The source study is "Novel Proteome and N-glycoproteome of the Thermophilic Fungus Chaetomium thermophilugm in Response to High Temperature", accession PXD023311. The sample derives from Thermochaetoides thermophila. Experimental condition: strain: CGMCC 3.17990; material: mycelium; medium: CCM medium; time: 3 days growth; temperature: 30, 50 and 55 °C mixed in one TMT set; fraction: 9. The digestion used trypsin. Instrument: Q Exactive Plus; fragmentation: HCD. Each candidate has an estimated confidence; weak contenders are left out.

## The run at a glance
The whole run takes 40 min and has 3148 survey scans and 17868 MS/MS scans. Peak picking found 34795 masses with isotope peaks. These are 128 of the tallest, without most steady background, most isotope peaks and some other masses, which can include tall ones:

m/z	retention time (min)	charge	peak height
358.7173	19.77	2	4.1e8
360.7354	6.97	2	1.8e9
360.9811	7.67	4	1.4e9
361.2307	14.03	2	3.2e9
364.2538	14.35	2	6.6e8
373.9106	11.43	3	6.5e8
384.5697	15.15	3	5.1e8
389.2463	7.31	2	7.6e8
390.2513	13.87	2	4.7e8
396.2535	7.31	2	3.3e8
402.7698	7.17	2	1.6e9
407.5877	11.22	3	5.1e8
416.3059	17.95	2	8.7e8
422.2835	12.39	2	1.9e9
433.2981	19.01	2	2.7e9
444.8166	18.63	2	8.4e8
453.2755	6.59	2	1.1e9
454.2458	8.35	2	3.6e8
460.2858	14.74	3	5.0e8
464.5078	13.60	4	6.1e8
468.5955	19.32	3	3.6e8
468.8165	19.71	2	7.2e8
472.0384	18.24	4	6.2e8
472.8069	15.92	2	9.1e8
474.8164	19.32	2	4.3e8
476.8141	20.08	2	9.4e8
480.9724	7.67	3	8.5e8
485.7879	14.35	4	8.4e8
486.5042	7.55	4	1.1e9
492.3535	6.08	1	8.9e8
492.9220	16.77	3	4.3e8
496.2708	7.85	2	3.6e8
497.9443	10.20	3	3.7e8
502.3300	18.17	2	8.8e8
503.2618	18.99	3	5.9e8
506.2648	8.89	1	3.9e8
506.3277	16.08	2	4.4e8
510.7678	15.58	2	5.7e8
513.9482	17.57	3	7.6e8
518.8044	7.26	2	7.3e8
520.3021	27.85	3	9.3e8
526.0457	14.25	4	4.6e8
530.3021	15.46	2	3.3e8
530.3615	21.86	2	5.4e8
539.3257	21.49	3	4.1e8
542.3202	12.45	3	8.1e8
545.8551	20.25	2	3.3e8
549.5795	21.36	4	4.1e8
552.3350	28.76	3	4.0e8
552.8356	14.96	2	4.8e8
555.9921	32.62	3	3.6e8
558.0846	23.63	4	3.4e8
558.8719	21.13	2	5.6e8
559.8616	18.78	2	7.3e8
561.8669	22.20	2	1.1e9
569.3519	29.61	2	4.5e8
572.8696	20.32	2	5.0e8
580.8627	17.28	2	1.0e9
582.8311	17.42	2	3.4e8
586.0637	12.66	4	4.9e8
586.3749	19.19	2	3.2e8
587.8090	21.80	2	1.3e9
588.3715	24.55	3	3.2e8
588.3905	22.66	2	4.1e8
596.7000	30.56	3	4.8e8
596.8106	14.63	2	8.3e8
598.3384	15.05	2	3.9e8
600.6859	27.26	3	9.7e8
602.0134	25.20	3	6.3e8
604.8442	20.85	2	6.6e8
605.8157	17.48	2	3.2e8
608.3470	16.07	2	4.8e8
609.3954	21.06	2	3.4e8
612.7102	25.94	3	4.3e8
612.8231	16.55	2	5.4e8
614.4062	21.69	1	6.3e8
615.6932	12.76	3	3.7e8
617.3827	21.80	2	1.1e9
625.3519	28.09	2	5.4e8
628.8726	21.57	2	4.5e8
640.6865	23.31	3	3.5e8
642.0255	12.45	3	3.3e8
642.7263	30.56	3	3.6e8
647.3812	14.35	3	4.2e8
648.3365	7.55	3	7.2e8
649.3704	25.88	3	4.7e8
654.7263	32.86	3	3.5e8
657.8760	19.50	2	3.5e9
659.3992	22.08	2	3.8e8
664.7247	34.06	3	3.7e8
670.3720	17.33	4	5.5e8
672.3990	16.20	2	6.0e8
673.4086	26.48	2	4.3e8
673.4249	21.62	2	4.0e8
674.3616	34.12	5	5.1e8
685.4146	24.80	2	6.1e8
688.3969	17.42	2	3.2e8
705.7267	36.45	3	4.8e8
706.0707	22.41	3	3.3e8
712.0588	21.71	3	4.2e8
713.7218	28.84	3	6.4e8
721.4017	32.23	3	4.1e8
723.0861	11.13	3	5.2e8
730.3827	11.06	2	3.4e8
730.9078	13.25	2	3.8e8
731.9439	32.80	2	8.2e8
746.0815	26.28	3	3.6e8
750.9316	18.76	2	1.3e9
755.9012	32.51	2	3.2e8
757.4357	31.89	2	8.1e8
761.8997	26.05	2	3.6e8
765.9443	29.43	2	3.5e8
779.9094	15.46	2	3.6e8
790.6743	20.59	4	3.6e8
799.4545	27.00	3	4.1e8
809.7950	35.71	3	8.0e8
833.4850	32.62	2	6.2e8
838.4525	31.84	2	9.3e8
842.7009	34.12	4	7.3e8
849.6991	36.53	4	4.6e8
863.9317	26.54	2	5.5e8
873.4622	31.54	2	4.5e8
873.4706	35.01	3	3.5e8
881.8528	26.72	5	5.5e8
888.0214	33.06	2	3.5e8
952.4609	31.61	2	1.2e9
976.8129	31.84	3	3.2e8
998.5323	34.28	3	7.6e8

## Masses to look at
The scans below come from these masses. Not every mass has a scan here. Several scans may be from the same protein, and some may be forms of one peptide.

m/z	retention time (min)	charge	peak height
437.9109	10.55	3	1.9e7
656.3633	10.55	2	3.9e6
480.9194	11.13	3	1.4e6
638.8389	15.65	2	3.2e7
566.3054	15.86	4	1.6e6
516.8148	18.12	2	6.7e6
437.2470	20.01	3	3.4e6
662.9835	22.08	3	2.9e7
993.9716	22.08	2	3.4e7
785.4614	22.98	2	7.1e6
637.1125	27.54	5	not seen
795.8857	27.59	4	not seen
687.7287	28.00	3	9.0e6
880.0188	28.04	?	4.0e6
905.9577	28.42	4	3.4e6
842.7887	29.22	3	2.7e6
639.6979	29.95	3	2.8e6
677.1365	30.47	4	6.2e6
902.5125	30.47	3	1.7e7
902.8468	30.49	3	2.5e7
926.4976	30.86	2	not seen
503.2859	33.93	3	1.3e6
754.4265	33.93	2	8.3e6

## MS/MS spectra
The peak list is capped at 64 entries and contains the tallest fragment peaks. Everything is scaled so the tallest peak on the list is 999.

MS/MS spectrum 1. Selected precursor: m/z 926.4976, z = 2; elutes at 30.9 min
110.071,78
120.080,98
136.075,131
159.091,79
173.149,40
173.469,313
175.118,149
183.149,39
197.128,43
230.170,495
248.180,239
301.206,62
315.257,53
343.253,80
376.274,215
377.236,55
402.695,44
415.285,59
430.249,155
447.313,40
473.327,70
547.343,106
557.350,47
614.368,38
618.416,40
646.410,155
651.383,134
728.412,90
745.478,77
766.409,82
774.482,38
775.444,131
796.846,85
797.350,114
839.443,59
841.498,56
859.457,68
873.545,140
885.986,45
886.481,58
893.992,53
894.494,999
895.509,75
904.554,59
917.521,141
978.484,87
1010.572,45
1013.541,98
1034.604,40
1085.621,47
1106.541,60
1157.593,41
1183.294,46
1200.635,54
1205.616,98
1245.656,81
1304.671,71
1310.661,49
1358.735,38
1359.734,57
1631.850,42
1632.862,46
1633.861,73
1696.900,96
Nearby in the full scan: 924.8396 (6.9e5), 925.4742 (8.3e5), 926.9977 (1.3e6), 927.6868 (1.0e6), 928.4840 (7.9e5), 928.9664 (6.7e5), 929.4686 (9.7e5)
Interpreted peaks: 120.080 (imm. F); 175.118 (y1); 230.170 (tag ion); 301.206 (b1); 430.249 (b2); 614.368 (b4); 728.412 (b5); 775.444 (y7-CH4SO); 839.443 (y7); 841.498 (b6); 894.494 (prec-CH4SO++); 1013.541 (b8); 1157.593 (b10); 1245.656 (y12-CH4SO); 1304.671 (b11); 1358.735 (y13-CH4SO); 1359.734 (y13-CH4SO isotope)
Ranking:
  (tmt)-AEIANLGDSGFLM(ox)LR (prob. 0.90)

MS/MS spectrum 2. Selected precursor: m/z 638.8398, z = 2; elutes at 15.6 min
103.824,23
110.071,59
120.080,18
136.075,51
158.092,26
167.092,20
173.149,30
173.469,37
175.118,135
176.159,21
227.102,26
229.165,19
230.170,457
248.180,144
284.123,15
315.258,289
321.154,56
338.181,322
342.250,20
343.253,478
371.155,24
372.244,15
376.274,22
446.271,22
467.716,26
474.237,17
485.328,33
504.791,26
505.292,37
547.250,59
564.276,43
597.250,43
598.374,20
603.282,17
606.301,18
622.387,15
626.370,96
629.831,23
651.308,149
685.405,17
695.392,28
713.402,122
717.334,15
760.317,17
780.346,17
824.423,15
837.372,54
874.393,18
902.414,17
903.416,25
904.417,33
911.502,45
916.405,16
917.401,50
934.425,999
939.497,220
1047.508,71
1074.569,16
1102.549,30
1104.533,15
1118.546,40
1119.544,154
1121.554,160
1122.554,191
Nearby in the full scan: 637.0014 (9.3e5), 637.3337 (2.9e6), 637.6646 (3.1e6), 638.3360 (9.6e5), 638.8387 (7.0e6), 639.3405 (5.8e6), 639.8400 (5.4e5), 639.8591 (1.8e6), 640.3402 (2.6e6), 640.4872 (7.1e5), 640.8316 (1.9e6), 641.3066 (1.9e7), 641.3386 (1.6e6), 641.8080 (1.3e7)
Interpreted peaks: 136.075 (imm. Y); 158.092 (y1-NH3); 175.118 (y1); 227.102 (internal PE); 230.170 (tag ion); 284.123 (internal PGE); 315.258 (a1); 321.154 (y2-NH3); 338.181 (y2); 343.253 (b1); 371.155 (internal PGES); 467.716 (y8++); 547.250 (y4-NH3); 564.276 (y4); 597.250 (internal PGESPE); 598.374 (a4); 626.370 (b4); 629.831 (prec-H2O++); 651.308 (y5); 685.405 (a5); 695.392 (b5-H2O); 713.402 (b5); 780.346 (y6); 837.372 (y7); 911.502 (a7); 917.401 (y8-NH3); 934.425 (y8); 939.497 (b7)
Ranking:
  (tmt)-LPGESPEYR (prob. 0.99)

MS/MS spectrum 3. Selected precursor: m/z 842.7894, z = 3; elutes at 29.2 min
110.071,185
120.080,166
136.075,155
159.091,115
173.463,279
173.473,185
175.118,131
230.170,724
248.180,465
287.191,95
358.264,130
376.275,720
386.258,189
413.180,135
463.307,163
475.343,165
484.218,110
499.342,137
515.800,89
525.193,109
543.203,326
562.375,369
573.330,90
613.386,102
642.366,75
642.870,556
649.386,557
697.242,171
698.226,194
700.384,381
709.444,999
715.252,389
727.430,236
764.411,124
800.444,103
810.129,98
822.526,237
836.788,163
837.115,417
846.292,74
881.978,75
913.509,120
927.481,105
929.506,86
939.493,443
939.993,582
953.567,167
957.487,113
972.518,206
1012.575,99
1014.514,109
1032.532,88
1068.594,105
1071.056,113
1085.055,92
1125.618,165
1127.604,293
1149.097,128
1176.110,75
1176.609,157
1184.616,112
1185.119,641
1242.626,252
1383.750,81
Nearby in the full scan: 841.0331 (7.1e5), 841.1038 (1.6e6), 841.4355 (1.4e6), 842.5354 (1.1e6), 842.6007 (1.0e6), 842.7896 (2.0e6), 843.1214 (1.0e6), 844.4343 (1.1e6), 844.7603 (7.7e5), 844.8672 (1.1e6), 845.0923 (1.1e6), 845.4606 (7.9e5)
Interpreted peaks: 136.075 (imm. Y); 159.091 (imm. W); 230.170 (tag ion); 287.191 (b1); 358.264 (a2); 376.275 (y1); 386.258 (b2); 463.307 (y2); 499.342 (b3); 613.386 (b4); 642.870 (y6++); 649.386 (y3); 700.384 (y7++); 727.430 (b5); 764.411 (y4); 800.444 (b10++); 836.788 (prec-H2O+++); 837.115 (prec-NH3+++); 881.978 (b11++); 913.509 (b6); 927.481 (y5); 939.493 (b12++); 939.993 (b12++ isotope); 957.487 (y11++); 1012.575 (b7); 1014.514 (y12++); 1032.532 (b13++); 1071.056 (y13++); 1127.604 (b8); 1242.626 (b9)
Ranking:
  (tmt)-GVLNNWVDDK(tmt)YDWSK(tmt) (prob. 0.99)

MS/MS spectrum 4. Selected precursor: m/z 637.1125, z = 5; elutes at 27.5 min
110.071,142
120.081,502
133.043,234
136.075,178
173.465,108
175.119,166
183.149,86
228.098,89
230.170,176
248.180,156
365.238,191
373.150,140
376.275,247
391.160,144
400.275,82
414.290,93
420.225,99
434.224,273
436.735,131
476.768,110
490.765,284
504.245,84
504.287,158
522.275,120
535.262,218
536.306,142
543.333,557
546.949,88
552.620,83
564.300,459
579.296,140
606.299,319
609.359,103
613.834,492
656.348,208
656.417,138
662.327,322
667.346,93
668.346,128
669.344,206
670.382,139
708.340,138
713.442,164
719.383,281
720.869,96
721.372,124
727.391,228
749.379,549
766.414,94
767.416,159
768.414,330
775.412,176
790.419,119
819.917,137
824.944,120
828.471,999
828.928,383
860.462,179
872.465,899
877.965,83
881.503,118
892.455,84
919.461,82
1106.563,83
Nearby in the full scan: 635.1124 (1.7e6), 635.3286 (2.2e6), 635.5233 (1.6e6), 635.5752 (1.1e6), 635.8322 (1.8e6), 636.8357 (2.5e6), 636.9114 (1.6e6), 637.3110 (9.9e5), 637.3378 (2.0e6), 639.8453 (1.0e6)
Interpreted peaks: 110.071 (imm. H); 120.081 (imm. F); 133.043 (imm. C(cam)); 175.119 (y1); 230.170 (tag ion); 434.224 (b5++); 436.735 (y7++); 490.765 (b6++); 504.287 (b2); 552.620 (b12+++); 564.300 (b7++); 613.834 (b8++); 662.327 (y5); 670.382 (b9++); 727.391 (b10++); 775.412 (y6); 819.917 (b12-NH3++); 872.465 (y7); 877.965 (b13++); 1106.563 (y9)
Ranking:
  (tmt)-HHPEHIFVLNSDVC(cam)C(cam)SFPLNEMLR picked at isotope +1 (prob. 0.98)

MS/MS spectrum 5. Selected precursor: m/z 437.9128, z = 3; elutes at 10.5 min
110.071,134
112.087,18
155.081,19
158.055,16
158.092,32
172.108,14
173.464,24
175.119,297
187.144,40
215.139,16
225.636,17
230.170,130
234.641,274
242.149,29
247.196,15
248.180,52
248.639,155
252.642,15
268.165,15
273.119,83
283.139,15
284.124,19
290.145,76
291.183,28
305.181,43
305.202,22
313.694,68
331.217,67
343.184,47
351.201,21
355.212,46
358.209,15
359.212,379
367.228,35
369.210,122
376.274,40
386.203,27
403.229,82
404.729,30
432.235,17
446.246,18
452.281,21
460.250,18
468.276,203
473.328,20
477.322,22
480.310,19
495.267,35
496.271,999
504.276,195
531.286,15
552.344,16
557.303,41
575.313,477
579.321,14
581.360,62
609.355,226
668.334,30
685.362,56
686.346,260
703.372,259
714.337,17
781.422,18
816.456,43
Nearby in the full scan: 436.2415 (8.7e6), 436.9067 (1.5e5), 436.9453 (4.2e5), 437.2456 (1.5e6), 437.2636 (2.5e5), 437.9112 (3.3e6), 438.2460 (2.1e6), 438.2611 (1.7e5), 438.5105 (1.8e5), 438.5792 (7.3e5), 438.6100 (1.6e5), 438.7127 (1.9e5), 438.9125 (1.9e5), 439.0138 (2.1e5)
Interpreted peaks: 110.071 (imm. H); 112.087 (imm. R-NH3); 158.092 (y1-NH3); 175.119 (y1); 187.144 (internal TI-CO); 215.139 (internal TI); 230.170 (tag ion); 242.149 (internal LQ); 248.639 (b2++); 252.642 (y4++); 273.119 (y2-NH3); 290.145 (y2); 305.181 (b3++); 331.217 (a1); 343.184 (y6-H2O++); 359.212 (b1); 369.210 (b4++); 386.203 (y3-NH3); 403.229 (y3); 404.729 (b5++); 432.235 (prec-NH3+++); 446.246 (b6-H2O++); 468.276 (a2); 496.271 (b2); 504.276 (y4); 557.303 (y5-H2O); 575.313 (y5); 581.360 (a3); 609.355 (b3); 685.362 (y6-H2O); 686.346 (y6-NH3); 703.372 (y6); 816.456 (y7)
Ranking:
  (tmt)-EHLQATIDR (prob. 0.99)

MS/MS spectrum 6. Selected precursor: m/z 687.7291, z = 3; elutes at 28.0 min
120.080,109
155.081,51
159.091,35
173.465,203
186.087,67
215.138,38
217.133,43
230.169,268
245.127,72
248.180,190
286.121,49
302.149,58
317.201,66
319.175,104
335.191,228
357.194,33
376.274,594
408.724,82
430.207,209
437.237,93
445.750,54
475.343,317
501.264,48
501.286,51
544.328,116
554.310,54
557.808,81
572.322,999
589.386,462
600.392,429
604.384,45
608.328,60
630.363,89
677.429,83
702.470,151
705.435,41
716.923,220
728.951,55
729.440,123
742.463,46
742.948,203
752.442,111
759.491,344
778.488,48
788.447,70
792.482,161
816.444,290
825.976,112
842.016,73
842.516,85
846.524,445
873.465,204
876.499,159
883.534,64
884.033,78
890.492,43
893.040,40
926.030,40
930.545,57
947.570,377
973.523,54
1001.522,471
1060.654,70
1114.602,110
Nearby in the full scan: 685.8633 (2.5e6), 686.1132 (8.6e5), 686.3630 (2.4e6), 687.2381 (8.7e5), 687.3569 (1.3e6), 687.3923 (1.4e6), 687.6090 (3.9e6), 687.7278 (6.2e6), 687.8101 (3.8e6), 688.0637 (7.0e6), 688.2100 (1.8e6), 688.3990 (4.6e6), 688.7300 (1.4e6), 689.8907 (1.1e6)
Interpreted peaks: 120.080 (imm. F); 186.087 (internal GQ); 215.138 (internal LT); 217.133 (internal PF-CO); 230.169 (tag ion); 245.127 (internal PF); 302.149 (internal PFG); 317.201 (b1); 376.274 (y1); 430.207 (internal PFGQ); 475.343 (y2); 501.286 (b3); 544.328 (a4); 554.310 (b4-H2O); 572.322 (b4); 589.386 (y3); 702.470 (y4); 742.463 (y5-NH3); 759.491 (y5); 788.447 (a6); 816.444 (b6); 846.524 (y6); 873.465 (b7); 930.545 (y7-NH3); 947.570 (y7); 973.523 (a8); 1001.522 (b8); 1060.654 (y8); 1114.602 (b9)
Ranking:
  (tmt)-SPSAPFGQLTSGLNVK(tmt) (prob. 0.99)

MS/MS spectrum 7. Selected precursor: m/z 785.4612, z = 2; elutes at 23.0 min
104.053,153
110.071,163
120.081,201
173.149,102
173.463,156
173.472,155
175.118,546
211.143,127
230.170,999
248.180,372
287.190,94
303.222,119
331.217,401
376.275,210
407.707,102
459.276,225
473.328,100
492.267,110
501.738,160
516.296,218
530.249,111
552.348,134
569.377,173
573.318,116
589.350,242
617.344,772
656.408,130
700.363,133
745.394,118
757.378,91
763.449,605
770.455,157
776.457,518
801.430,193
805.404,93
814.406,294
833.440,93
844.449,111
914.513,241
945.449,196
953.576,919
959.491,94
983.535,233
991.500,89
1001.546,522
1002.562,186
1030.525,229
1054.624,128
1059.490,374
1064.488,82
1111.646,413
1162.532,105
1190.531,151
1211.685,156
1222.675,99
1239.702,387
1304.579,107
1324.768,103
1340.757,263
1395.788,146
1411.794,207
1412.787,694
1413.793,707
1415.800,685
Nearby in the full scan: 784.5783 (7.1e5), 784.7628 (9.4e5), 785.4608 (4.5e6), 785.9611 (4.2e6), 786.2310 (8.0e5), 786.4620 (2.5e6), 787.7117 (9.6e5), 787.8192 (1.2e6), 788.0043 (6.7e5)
Interpreted peaks: 175.118 (y1); 211.143 (internal PL); 230.170 (tag ion); 303.222 (a1); 331.217 (b1); 459.276 (b2); 516.296 (b3); 552.348 (y5-NH3); 569.377 (y5); 589.350 (a4); 617.344 (b4); 656.408 (y6); 776.457 (prec-H2O++); 801.430 (b6); 914.513 (b7); 953.576 (y9); 983.535 (b8-H2O); 1001.546 (b8); 1054.624 (y10); 1111.646 (y11); 1211.685 (b10); 1222.675 (y12-NH3); 1239.702 (y12); 1324.768 (b11)
Ranking:
  (tmt)-TQGTPSLSPLLAR (prob. 0.99)

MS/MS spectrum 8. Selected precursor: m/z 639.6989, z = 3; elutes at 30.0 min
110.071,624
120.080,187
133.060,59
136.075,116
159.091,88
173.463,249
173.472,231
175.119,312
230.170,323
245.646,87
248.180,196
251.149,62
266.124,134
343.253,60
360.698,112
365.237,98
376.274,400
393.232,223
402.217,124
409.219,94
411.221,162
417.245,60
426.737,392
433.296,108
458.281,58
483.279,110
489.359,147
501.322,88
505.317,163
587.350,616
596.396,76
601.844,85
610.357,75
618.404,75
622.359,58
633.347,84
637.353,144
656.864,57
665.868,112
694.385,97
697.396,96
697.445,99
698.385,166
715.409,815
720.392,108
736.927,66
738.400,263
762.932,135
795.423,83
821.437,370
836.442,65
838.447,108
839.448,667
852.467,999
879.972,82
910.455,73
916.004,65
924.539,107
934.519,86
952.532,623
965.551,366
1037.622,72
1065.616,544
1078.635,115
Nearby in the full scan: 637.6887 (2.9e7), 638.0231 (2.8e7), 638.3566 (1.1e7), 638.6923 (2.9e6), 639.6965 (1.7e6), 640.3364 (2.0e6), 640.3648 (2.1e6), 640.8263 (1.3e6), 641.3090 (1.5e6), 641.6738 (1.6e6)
Interpreted peaks: 110.071 (imm. H); 120.080 (imm. F); 136.075 (imm. Y); 175.119 (y1); 230.170 (tag ion); 251.149 (internal LH); 266.124 (internal HQ); 365.237 (a1); 393.232 (b1); 417.245 (y3); 426.737 (y7++); 483.279 (y8++); 587.350 (y5); 601.844 (b8++); 637.353 (b3); 656.864 (b9-H2O++); 665.868 (b9++); 694.385 (b10++); 697.396 (y6-H2O); 698.385 (y6-NH3); 715.409 (y6); 720.392 (b4-H2O); 738.400 (b4); 762.932 (y13++); 821.437 (b5-H2O); 839.448 (b5); 852.467 (y7); 924.539 (a6); 934.519 (b6-H2O); 952.532 (b6); 965.551 (y8); 1037.622 (a7); 1065.616 (b7); 1078.635 (y9)
Ranking:
  (tmt)-YPFTTLLHQGLIER (prob. 0.99)

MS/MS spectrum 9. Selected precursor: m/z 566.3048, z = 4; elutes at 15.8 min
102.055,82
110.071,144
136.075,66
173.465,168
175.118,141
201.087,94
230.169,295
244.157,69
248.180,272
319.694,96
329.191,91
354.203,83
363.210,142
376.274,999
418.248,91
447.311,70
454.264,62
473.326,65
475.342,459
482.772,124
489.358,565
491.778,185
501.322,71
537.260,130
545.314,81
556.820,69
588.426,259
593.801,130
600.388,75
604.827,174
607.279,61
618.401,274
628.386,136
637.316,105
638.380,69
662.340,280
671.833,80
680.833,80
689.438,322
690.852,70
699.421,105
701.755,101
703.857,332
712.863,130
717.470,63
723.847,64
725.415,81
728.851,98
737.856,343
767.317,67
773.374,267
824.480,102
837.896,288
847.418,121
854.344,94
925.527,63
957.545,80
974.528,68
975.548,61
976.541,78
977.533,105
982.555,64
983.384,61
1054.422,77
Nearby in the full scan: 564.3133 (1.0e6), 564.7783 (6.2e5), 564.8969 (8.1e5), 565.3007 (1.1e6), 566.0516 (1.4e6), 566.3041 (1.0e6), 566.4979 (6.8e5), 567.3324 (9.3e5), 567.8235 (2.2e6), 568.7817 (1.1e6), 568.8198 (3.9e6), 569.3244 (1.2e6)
Interpreted peaks: 102.055 (imm. E); 110.071 (imm. H); 201.087 (internal AE); 230.169 (tag ion); 319.694 (b4++); 354.203 (b5-H2O++); 363.210 (b5++); 376.274 (y1); 454.264 (b7-H2O++); 473.326 (a3); 482.772 (b8-H2O++); 489.358 (y2); 491.778 (b8++); 501.322 (b3); 600.388 (y3-H2O); 604.827 (b10++); 618.401 (y3); 638.380 (b4); 662.340 (b11++); 689.438 (y4); 703.857 (b12-H2O++); 712.863 (b12++); 725.415 (b5); 824.480 (b6); 925.527 (b7); 982.555 (b8)
Ranking:
  (tmt)-TIGHSVTGPEDTM(ox)AELK(tmt) picked at isotope +2 (prob. 0.99)

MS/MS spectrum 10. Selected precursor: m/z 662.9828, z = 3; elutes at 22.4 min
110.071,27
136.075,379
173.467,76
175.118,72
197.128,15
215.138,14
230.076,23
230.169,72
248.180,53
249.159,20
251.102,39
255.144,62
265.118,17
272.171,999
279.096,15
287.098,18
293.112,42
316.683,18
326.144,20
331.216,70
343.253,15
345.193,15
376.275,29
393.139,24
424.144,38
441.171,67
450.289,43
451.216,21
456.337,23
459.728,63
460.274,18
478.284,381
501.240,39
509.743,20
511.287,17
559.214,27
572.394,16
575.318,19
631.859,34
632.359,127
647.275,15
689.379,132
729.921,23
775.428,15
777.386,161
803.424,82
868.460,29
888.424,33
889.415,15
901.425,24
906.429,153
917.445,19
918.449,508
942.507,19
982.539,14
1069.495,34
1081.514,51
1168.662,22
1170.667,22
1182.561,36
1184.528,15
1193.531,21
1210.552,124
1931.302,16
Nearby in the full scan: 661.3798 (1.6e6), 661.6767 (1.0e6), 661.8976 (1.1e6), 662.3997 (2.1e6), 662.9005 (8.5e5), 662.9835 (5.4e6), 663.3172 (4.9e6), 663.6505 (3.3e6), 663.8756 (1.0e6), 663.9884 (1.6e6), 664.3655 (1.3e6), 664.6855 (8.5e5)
Interpreted peaks: 136.075 (imm. Y); 175.118 (y1); 230.076 (internal ND); 230.169 (tag ion); 251.102 (internal DY-CO); 255.144 (y2-NH3); 265.118 (internal YE-CO); 272.171 (y2); 279.096 (internal DY); 287.098 (internal GND); 293.112 (internal YE); 326.144 (internal PGGN); 331.216 (b1); 393.139 (internal NDY); 441.171 (internal PGGND); 450.289 (a2); 460.274 (b2-H2O); 478.284 (b2); 501.240 (y4); 632.359 (b4); 647.275 (y5-NH3); 689.379 (b5); 775.428 (a6); 777.386 (y6); 803.424 (b6); 888.424 (y7-H2O); 901.425 (b7-NH3); 906.429 (y7); 918.449 (b7); 1069.495 (y8); 1081.514 (b8); 1182.561 (a9); 1184.528 (y9); 1193.531 (b9-NH3); 1210.552 (b9)
Ranking:
  (tmt)-TFPGGNDYEIYNDPR (prob. 0.99)

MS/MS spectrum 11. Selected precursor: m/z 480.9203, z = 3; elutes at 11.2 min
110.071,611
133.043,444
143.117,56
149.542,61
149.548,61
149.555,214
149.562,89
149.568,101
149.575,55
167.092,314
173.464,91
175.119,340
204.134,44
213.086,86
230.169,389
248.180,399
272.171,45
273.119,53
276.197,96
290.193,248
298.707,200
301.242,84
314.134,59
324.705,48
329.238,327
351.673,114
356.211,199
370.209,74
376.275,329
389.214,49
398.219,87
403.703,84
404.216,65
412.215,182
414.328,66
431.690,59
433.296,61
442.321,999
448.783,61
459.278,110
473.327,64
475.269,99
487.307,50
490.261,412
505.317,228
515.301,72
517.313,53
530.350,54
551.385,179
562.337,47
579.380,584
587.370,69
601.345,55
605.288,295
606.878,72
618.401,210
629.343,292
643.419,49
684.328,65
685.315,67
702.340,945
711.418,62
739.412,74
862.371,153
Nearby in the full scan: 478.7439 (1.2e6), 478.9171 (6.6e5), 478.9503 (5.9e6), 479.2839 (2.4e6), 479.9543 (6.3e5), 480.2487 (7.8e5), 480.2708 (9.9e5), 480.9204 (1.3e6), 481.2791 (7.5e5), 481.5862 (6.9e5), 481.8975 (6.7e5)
Interpreted peaks: 110.071 (imm. H); 133.043 (imm. C(cam)); 175.119 (y1); 213.086 (internal PD); 230.169 (tag ion); 273.119 (y2-NH3); 290.193 (b3++); 301.242 (a1); 314.134 (internal PDT); 329.238 (b1); 351.673 (y6++); 370.209 (b4++); 389.214 (y3); 414.328 (a2); 431.690 (y7++); 442.321 (b2); 490.261 (y4); 551.385 (a3); 579.380 (b3); 605.288 (y5); 684.328 (y6-H2O); 685.315 (y6-NH3); 702.340 (y6); 711.418 (a4); 739.412 (b4); 862.371 (y7)
Ranking:
  (tmt)-VIHC(cam)PDTVDR (prob. 0.99)

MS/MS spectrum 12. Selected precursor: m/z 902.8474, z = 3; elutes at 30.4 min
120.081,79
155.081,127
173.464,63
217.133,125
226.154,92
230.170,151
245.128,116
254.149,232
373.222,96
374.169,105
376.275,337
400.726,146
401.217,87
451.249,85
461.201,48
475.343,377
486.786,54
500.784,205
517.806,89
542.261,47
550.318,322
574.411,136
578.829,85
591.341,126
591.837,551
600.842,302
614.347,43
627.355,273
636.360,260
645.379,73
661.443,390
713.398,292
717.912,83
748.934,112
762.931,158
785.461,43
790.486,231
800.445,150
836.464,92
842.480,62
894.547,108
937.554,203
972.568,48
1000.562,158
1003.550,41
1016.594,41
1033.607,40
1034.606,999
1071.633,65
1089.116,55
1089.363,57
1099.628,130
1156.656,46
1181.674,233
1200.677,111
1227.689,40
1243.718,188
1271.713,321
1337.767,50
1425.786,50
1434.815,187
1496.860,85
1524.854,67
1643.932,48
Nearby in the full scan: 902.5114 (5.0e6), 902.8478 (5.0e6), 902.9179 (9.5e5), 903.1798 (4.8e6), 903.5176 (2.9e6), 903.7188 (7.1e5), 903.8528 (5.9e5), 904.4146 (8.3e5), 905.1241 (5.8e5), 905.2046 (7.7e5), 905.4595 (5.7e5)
Interpreted peaks: 120.081 (imm. F); 155.081 (internal PG); 217.133 (internal FP-CO); 230.170 (tag ion); 245.128 (internal FP); 254.149 (internal PGV); 374.169 (internal PFE); 376.275 (y1); 400.726 (b5++); 401.217 (internal PGVF); 451.249 (b6++); 461.201 (internal PFES); 475.343 (y2); 500.784 (b7++); 517.806 (y7++); 550.318 (b8++); 574.411 (y3); 591.341 (y8++); 591.837 (b9-H2O++); 600.842 (b9++); 627.355 (b10-H2O++); 636.360 (b10++); 661.443 (y4); 713.398 (b12++); 717.912 (y11++); 762.931 (b13++); 790.486 (y5); 800.445 (b5); 836.464 (b14++); 937.554 (y6); 972.568 (a7); 1000.562 (b7); 1016.594 (y7-H2O); 1034.606 (y7); 1071.633 (a8); 1099.628 (b8); 1181.674 (y8); 1200.677 (b9); 1243.718 (a10); 1271.713 (b10); 1337.767 (y10); 1425.786 (b12); 1434.815 (y11); 1496.860 (a13); 1524.854 (b13)
Ranking:
  (tmt)-RAEVDTVVTAPGVFPFESVVK(tmt) picked at isotope +1 (prob. 0.99)

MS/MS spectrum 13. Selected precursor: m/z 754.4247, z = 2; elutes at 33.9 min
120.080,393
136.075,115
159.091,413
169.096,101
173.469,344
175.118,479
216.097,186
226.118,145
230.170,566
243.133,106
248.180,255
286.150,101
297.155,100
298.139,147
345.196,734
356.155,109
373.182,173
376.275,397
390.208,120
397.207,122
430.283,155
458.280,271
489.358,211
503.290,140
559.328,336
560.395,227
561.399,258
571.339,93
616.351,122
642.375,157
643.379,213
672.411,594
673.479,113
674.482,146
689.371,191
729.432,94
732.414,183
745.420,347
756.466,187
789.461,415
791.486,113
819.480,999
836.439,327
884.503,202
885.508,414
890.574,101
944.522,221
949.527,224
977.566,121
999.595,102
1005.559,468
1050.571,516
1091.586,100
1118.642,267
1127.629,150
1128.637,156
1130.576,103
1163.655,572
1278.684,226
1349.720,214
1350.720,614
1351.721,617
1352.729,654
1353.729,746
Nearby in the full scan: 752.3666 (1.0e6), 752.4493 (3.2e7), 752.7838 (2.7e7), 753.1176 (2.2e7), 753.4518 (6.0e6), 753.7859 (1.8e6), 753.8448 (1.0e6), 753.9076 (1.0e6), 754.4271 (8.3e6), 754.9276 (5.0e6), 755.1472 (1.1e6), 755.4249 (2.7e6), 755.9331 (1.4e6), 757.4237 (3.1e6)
Interpreted peaks: 120.080 (imm. F); 159.091 (imm. W); 175.118 (y1); 216.097 (internal SQ); 230.170 (tag ion); 286.150 (y2-NH3); 345.196 (b1); 373.182 (y3-NH3); 390.208 (y3); 430.283 (a2); 458.280 (b2); 503.290 (y4); 559.328 (b3); 672.411 (b4); 689.371 (y5); 745.420 (prec-H2O++); 791.486 (a5); 819.480 (b5); 836.439 (y6); 949.527 (y7); 977.566 (a6); 1005.559 (b6); 1050.571 (y8); 1118.642 (b7); 1163.655 (y9)
Ranking:
  (tmt)-DITLFWLSQR (prob. 0.99)

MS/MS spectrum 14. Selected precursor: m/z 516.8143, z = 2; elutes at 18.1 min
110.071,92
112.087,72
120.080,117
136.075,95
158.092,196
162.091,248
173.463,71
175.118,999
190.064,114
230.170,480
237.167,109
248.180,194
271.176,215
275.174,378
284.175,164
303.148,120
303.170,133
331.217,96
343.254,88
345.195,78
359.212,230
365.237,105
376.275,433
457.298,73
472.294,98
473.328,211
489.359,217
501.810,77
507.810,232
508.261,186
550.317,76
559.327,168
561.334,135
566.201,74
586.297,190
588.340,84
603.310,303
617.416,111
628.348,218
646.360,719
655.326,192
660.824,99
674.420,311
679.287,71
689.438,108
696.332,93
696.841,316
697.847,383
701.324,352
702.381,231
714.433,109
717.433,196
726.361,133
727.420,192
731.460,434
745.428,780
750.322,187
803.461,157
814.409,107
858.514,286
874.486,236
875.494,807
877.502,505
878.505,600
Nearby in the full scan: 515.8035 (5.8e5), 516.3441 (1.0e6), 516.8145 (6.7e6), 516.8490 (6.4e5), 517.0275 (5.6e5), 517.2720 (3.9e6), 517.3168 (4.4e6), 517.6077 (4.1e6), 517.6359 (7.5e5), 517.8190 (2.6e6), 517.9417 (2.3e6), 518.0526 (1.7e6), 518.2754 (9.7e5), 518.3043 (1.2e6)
Interpreted peaks: 112.087 (imm. R-NH3); 158.092 (y1-NH3); 175.118 (y1); 230.170 (tag ion); 271.176 (y2-NH3); 331.217 (a1); 359.212 (b1); 472.294 (b2); 507.810 (prec-H2O++); 559.327 (b3); 561.334 (y5); 628.348 (b4-H2O); 646.360 (b4); 674.420 (y6); 717.433 (a5); 727.420 (b5-H2O); 745.428 (b5); 858.514 (b6)
Ranking:
  (tmt)-EISSVLR (prob. 0.99)

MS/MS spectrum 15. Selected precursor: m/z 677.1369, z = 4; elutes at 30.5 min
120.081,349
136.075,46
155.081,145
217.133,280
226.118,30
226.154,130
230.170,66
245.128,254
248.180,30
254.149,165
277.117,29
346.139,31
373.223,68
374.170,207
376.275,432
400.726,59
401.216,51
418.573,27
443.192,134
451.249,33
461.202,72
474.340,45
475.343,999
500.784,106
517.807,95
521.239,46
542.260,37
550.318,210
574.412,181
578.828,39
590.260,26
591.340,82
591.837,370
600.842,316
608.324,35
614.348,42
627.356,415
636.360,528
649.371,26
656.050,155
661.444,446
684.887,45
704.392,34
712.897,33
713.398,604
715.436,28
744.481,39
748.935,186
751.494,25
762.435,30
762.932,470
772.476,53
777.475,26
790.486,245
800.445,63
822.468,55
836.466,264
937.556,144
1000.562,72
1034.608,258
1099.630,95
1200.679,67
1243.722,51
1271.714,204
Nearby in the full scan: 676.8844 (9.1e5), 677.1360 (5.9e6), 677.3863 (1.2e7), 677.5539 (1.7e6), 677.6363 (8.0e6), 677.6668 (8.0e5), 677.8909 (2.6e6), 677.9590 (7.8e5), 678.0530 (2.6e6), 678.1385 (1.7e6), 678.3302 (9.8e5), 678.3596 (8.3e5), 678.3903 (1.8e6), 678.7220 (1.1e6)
Interpreted peaks: 120.081 (imm. F); 155.081 (internal PG); 217.133 (internal FP-CO); 226.118 (internal APG); 230.170 (tag ion); 245.128 (internal FP); 254.149 (internal PGV); 277.117 (internal FE); 374.170 (internal PFE); 376.275 (y1); 400.726 (b5++); 401.216 (internal PGVF); 451.249 (b6++); 461.202 (internal PFES); 475.343 (y2); 500.784 (b7++); 517.807 (y7++); 521.239 (internal FPFE); 550.318 (b8++); 574.412 (y3); 591.340 (y8++); 591.837 (b9-H2O++); 600.842 (b9++); 627.356 (b10-H2O++); 636.360 (b10++); 661.444 (y4); 684.887 (b11++); 704.392 (b12-H2O++); 713.398 (b12++); 762.932 (b13++); 772.476 (y5-H2O); 790.486 (y5); 800.445 (b5); 836.466 (b14++); 937.556 (y6); 1000.562 (b7); 1034.608 (y7); 1099.630 (b8); 1200.679 (b9); 1243.722 (a10); 1271.714 (b10)
Ranking:
  (tmt)-RAEVDTVVTAPGVFPFESVVK(tmt) (prob. 0.99)

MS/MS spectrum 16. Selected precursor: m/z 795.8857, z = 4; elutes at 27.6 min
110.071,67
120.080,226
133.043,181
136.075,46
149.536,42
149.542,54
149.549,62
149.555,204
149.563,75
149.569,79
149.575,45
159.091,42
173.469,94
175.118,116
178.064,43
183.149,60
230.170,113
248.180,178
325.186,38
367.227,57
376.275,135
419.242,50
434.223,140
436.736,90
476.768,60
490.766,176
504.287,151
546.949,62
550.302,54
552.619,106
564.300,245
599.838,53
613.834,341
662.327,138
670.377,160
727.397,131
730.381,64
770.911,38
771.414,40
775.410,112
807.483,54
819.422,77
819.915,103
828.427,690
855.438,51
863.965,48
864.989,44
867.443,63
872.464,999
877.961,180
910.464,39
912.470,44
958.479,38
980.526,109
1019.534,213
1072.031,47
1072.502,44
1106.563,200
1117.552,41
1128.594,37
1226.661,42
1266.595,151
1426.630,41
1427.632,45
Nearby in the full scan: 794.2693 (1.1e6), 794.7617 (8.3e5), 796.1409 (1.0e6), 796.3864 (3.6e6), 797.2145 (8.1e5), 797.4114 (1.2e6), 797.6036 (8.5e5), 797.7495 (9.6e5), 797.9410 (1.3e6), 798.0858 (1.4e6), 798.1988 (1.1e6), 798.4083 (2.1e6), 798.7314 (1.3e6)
Interpreted peaks: 110.071 (imm. H); 120.080 (imm. F); 133.043 (imm. C(cam)); 175.118 (y1); 230.170 (tag ion); 325.186 (internal PLN); 367.227 (b1); 419.242 (y3); 434.223 (b5++); 436.736 (y7++); 490.766 (b6++); 504.287 (b2); 552.619 (b12+++); 564.300 (b7++); 613.834 (b8++); 662.327 (y5); 670.377 (b9++); 727.397 (b10++); 730.381 (b4); 770.911 (b11++); 771.414 (b11++ isotope); 775.410 (y6); 819.422 (b12-H2O++); 819.915 (b12-NH3++); 828.427 (b12++); 855.438 (y7-NH3); 867.443 (b5); 872.464 (y7); 877.961 (b13++); 980.526 (b6); 1019.534 (y8); 1072.502 (b16-H2O++); 1106.563 (y9); 1226.661 (b8); 1266.595 (y10); 1426.630 (y11); 1427.632 (y11 isotope)
Ranking:
  (tmt)-HHPEHIFVLNSDVC(cam)C(cam)SFPLNEMLR (prob. 0.99)

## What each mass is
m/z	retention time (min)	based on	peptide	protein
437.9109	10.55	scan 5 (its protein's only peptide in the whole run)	(tmt)-EHLQATIDR	Uncharacterized protein (G0S2C7) (rests on one peptide)
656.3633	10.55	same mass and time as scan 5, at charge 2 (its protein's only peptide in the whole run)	(tmt)-EHLQATIDR	Uncharacterized protein (G0S2C7) (rests on one peptide)
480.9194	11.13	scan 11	(tmt)-VIHC(cam)PDTVDR	Lon protease homolog 2, peroxisomal (G0S5R7)
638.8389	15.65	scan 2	(tmt)-LPGESPEYR	AMP-dependent synthetase/ligase domain-containing protein (G0S7R4)
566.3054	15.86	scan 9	(tmt)-TIGHSVTGPEDTM(ox)AELK(tmt) picked at isotope +2	Phosphomannomutase (G0SBJ8)
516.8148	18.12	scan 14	(tmt)-EISSVLR	Lon protease homolog 2, peroxisomal (G0S5R7)
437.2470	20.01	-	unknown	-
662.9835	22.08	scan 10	(tmt)-TFPGGNDYEIYNDPR	Phosphomannomutase (G0SBJ8)
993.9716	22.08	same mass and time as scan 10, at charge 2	(tmt)-TFPGGNDYEIYNDPR	Phosphomannomutase (G0SBJ8)
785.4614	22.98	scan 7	(tmt)-TQGTPSLSPLLAR	Lon protease homolog 2, peroxisomal (G0S5R7)
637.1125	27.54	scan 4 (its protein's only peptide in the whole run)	(tmt)-HHPEHIFVLNSDVC(cam)C(cam)SFPLNEMLR picked at isotope +1	Mannose-1-phosphate guanyltransferase (G0SEJ5) (rests on one peptide)
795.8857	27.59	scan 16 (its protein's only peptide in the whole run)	(tmt)-HHPEHIFVLNSDVC(cam)C(cam)SFPLNEMLR	Mannose-1-phosphate guanyltransferase (G0SEJ5) (rests on one peptide)
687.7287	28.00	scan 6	(tmt)-SPSAPFGQLTSGLNVK(tmt)	AMP-dependent synthetase/ligase domain-containing protein (G0S7R4)
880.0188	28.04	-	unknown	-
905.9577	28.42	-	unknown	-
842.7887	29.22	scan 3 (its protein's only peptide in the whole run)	(tmt)-GVLNNWVDDK(tmt)YDWSK(tmt)	Short-chain dehydrogenase/reductase 3 (G0SDZ1) (rests on one peptide)
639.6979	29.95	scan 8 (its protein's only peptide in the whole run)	(tmt)-YPFTTLLHQGLIER	Phenol 2-monooxygenase-like protein (G0S261) (rests on one peptide)
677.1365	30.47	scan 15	(tmt)-RAEVDTVVTAPGVFPFESVVK(tmt)	AMP-dependent synthetase/ligase domain-containing protein (G0S7R4)
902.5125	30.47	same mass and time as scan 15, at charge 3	(tmt)-RAEVDTVVTAPGVFPFESVVK(tmt)	AMP-dependent synthetase/ligase domain-containing protein (G0S7R4)
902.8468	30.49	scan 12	(tmt)-RAEVDTVVTAPGVFPFESVVK(tmt) picked at isotope +1	AMP-dependent synthetase/ligase domain-containing protein (G0S7R4)
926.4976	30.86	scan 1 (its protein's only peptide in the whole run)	(tmt)-AEIANLGDSGFLM(ox)LR	Protein phosphatase (G0SF61) (rests on one peptide)
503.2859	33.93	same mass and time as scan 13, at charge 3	(tmt)-DITLFWLSQR	AMP-dependent synthetase/ligase domain-containing protein (G0S7R4)
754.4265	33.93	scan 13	(tmt)-DITLFWLSQR	AMP-dependent synthetase/ligase domain-containing protein (G0S7R4)

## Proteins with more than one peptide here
- Scans 2, 6, 12, 13 and 15: 4 peptides of AMP-dependent synthetase/ligase domain-containing protein (CTHT_0028540, G0S7R4, Chaetomium thermophilum). These scans cover residues 65-89, 209-229 and 291-300 of its 574 residues.
- Scans 7, 11 and 14: 3 peptides of Lon protease homolog 2, peroxisomal (CTHT_0033370, G0S5R7, Chaetomium thermophilum). These scans cover residues 154-163, 195-207 and 701-707 of its 954 residues.
- Scans 9 and 10: 2 peptides of Phosphomannomutase (CTHT_0053830, G0SBJ8, Chaetomium thermophilum). These scans cover residues 230-261 of its 266 residues.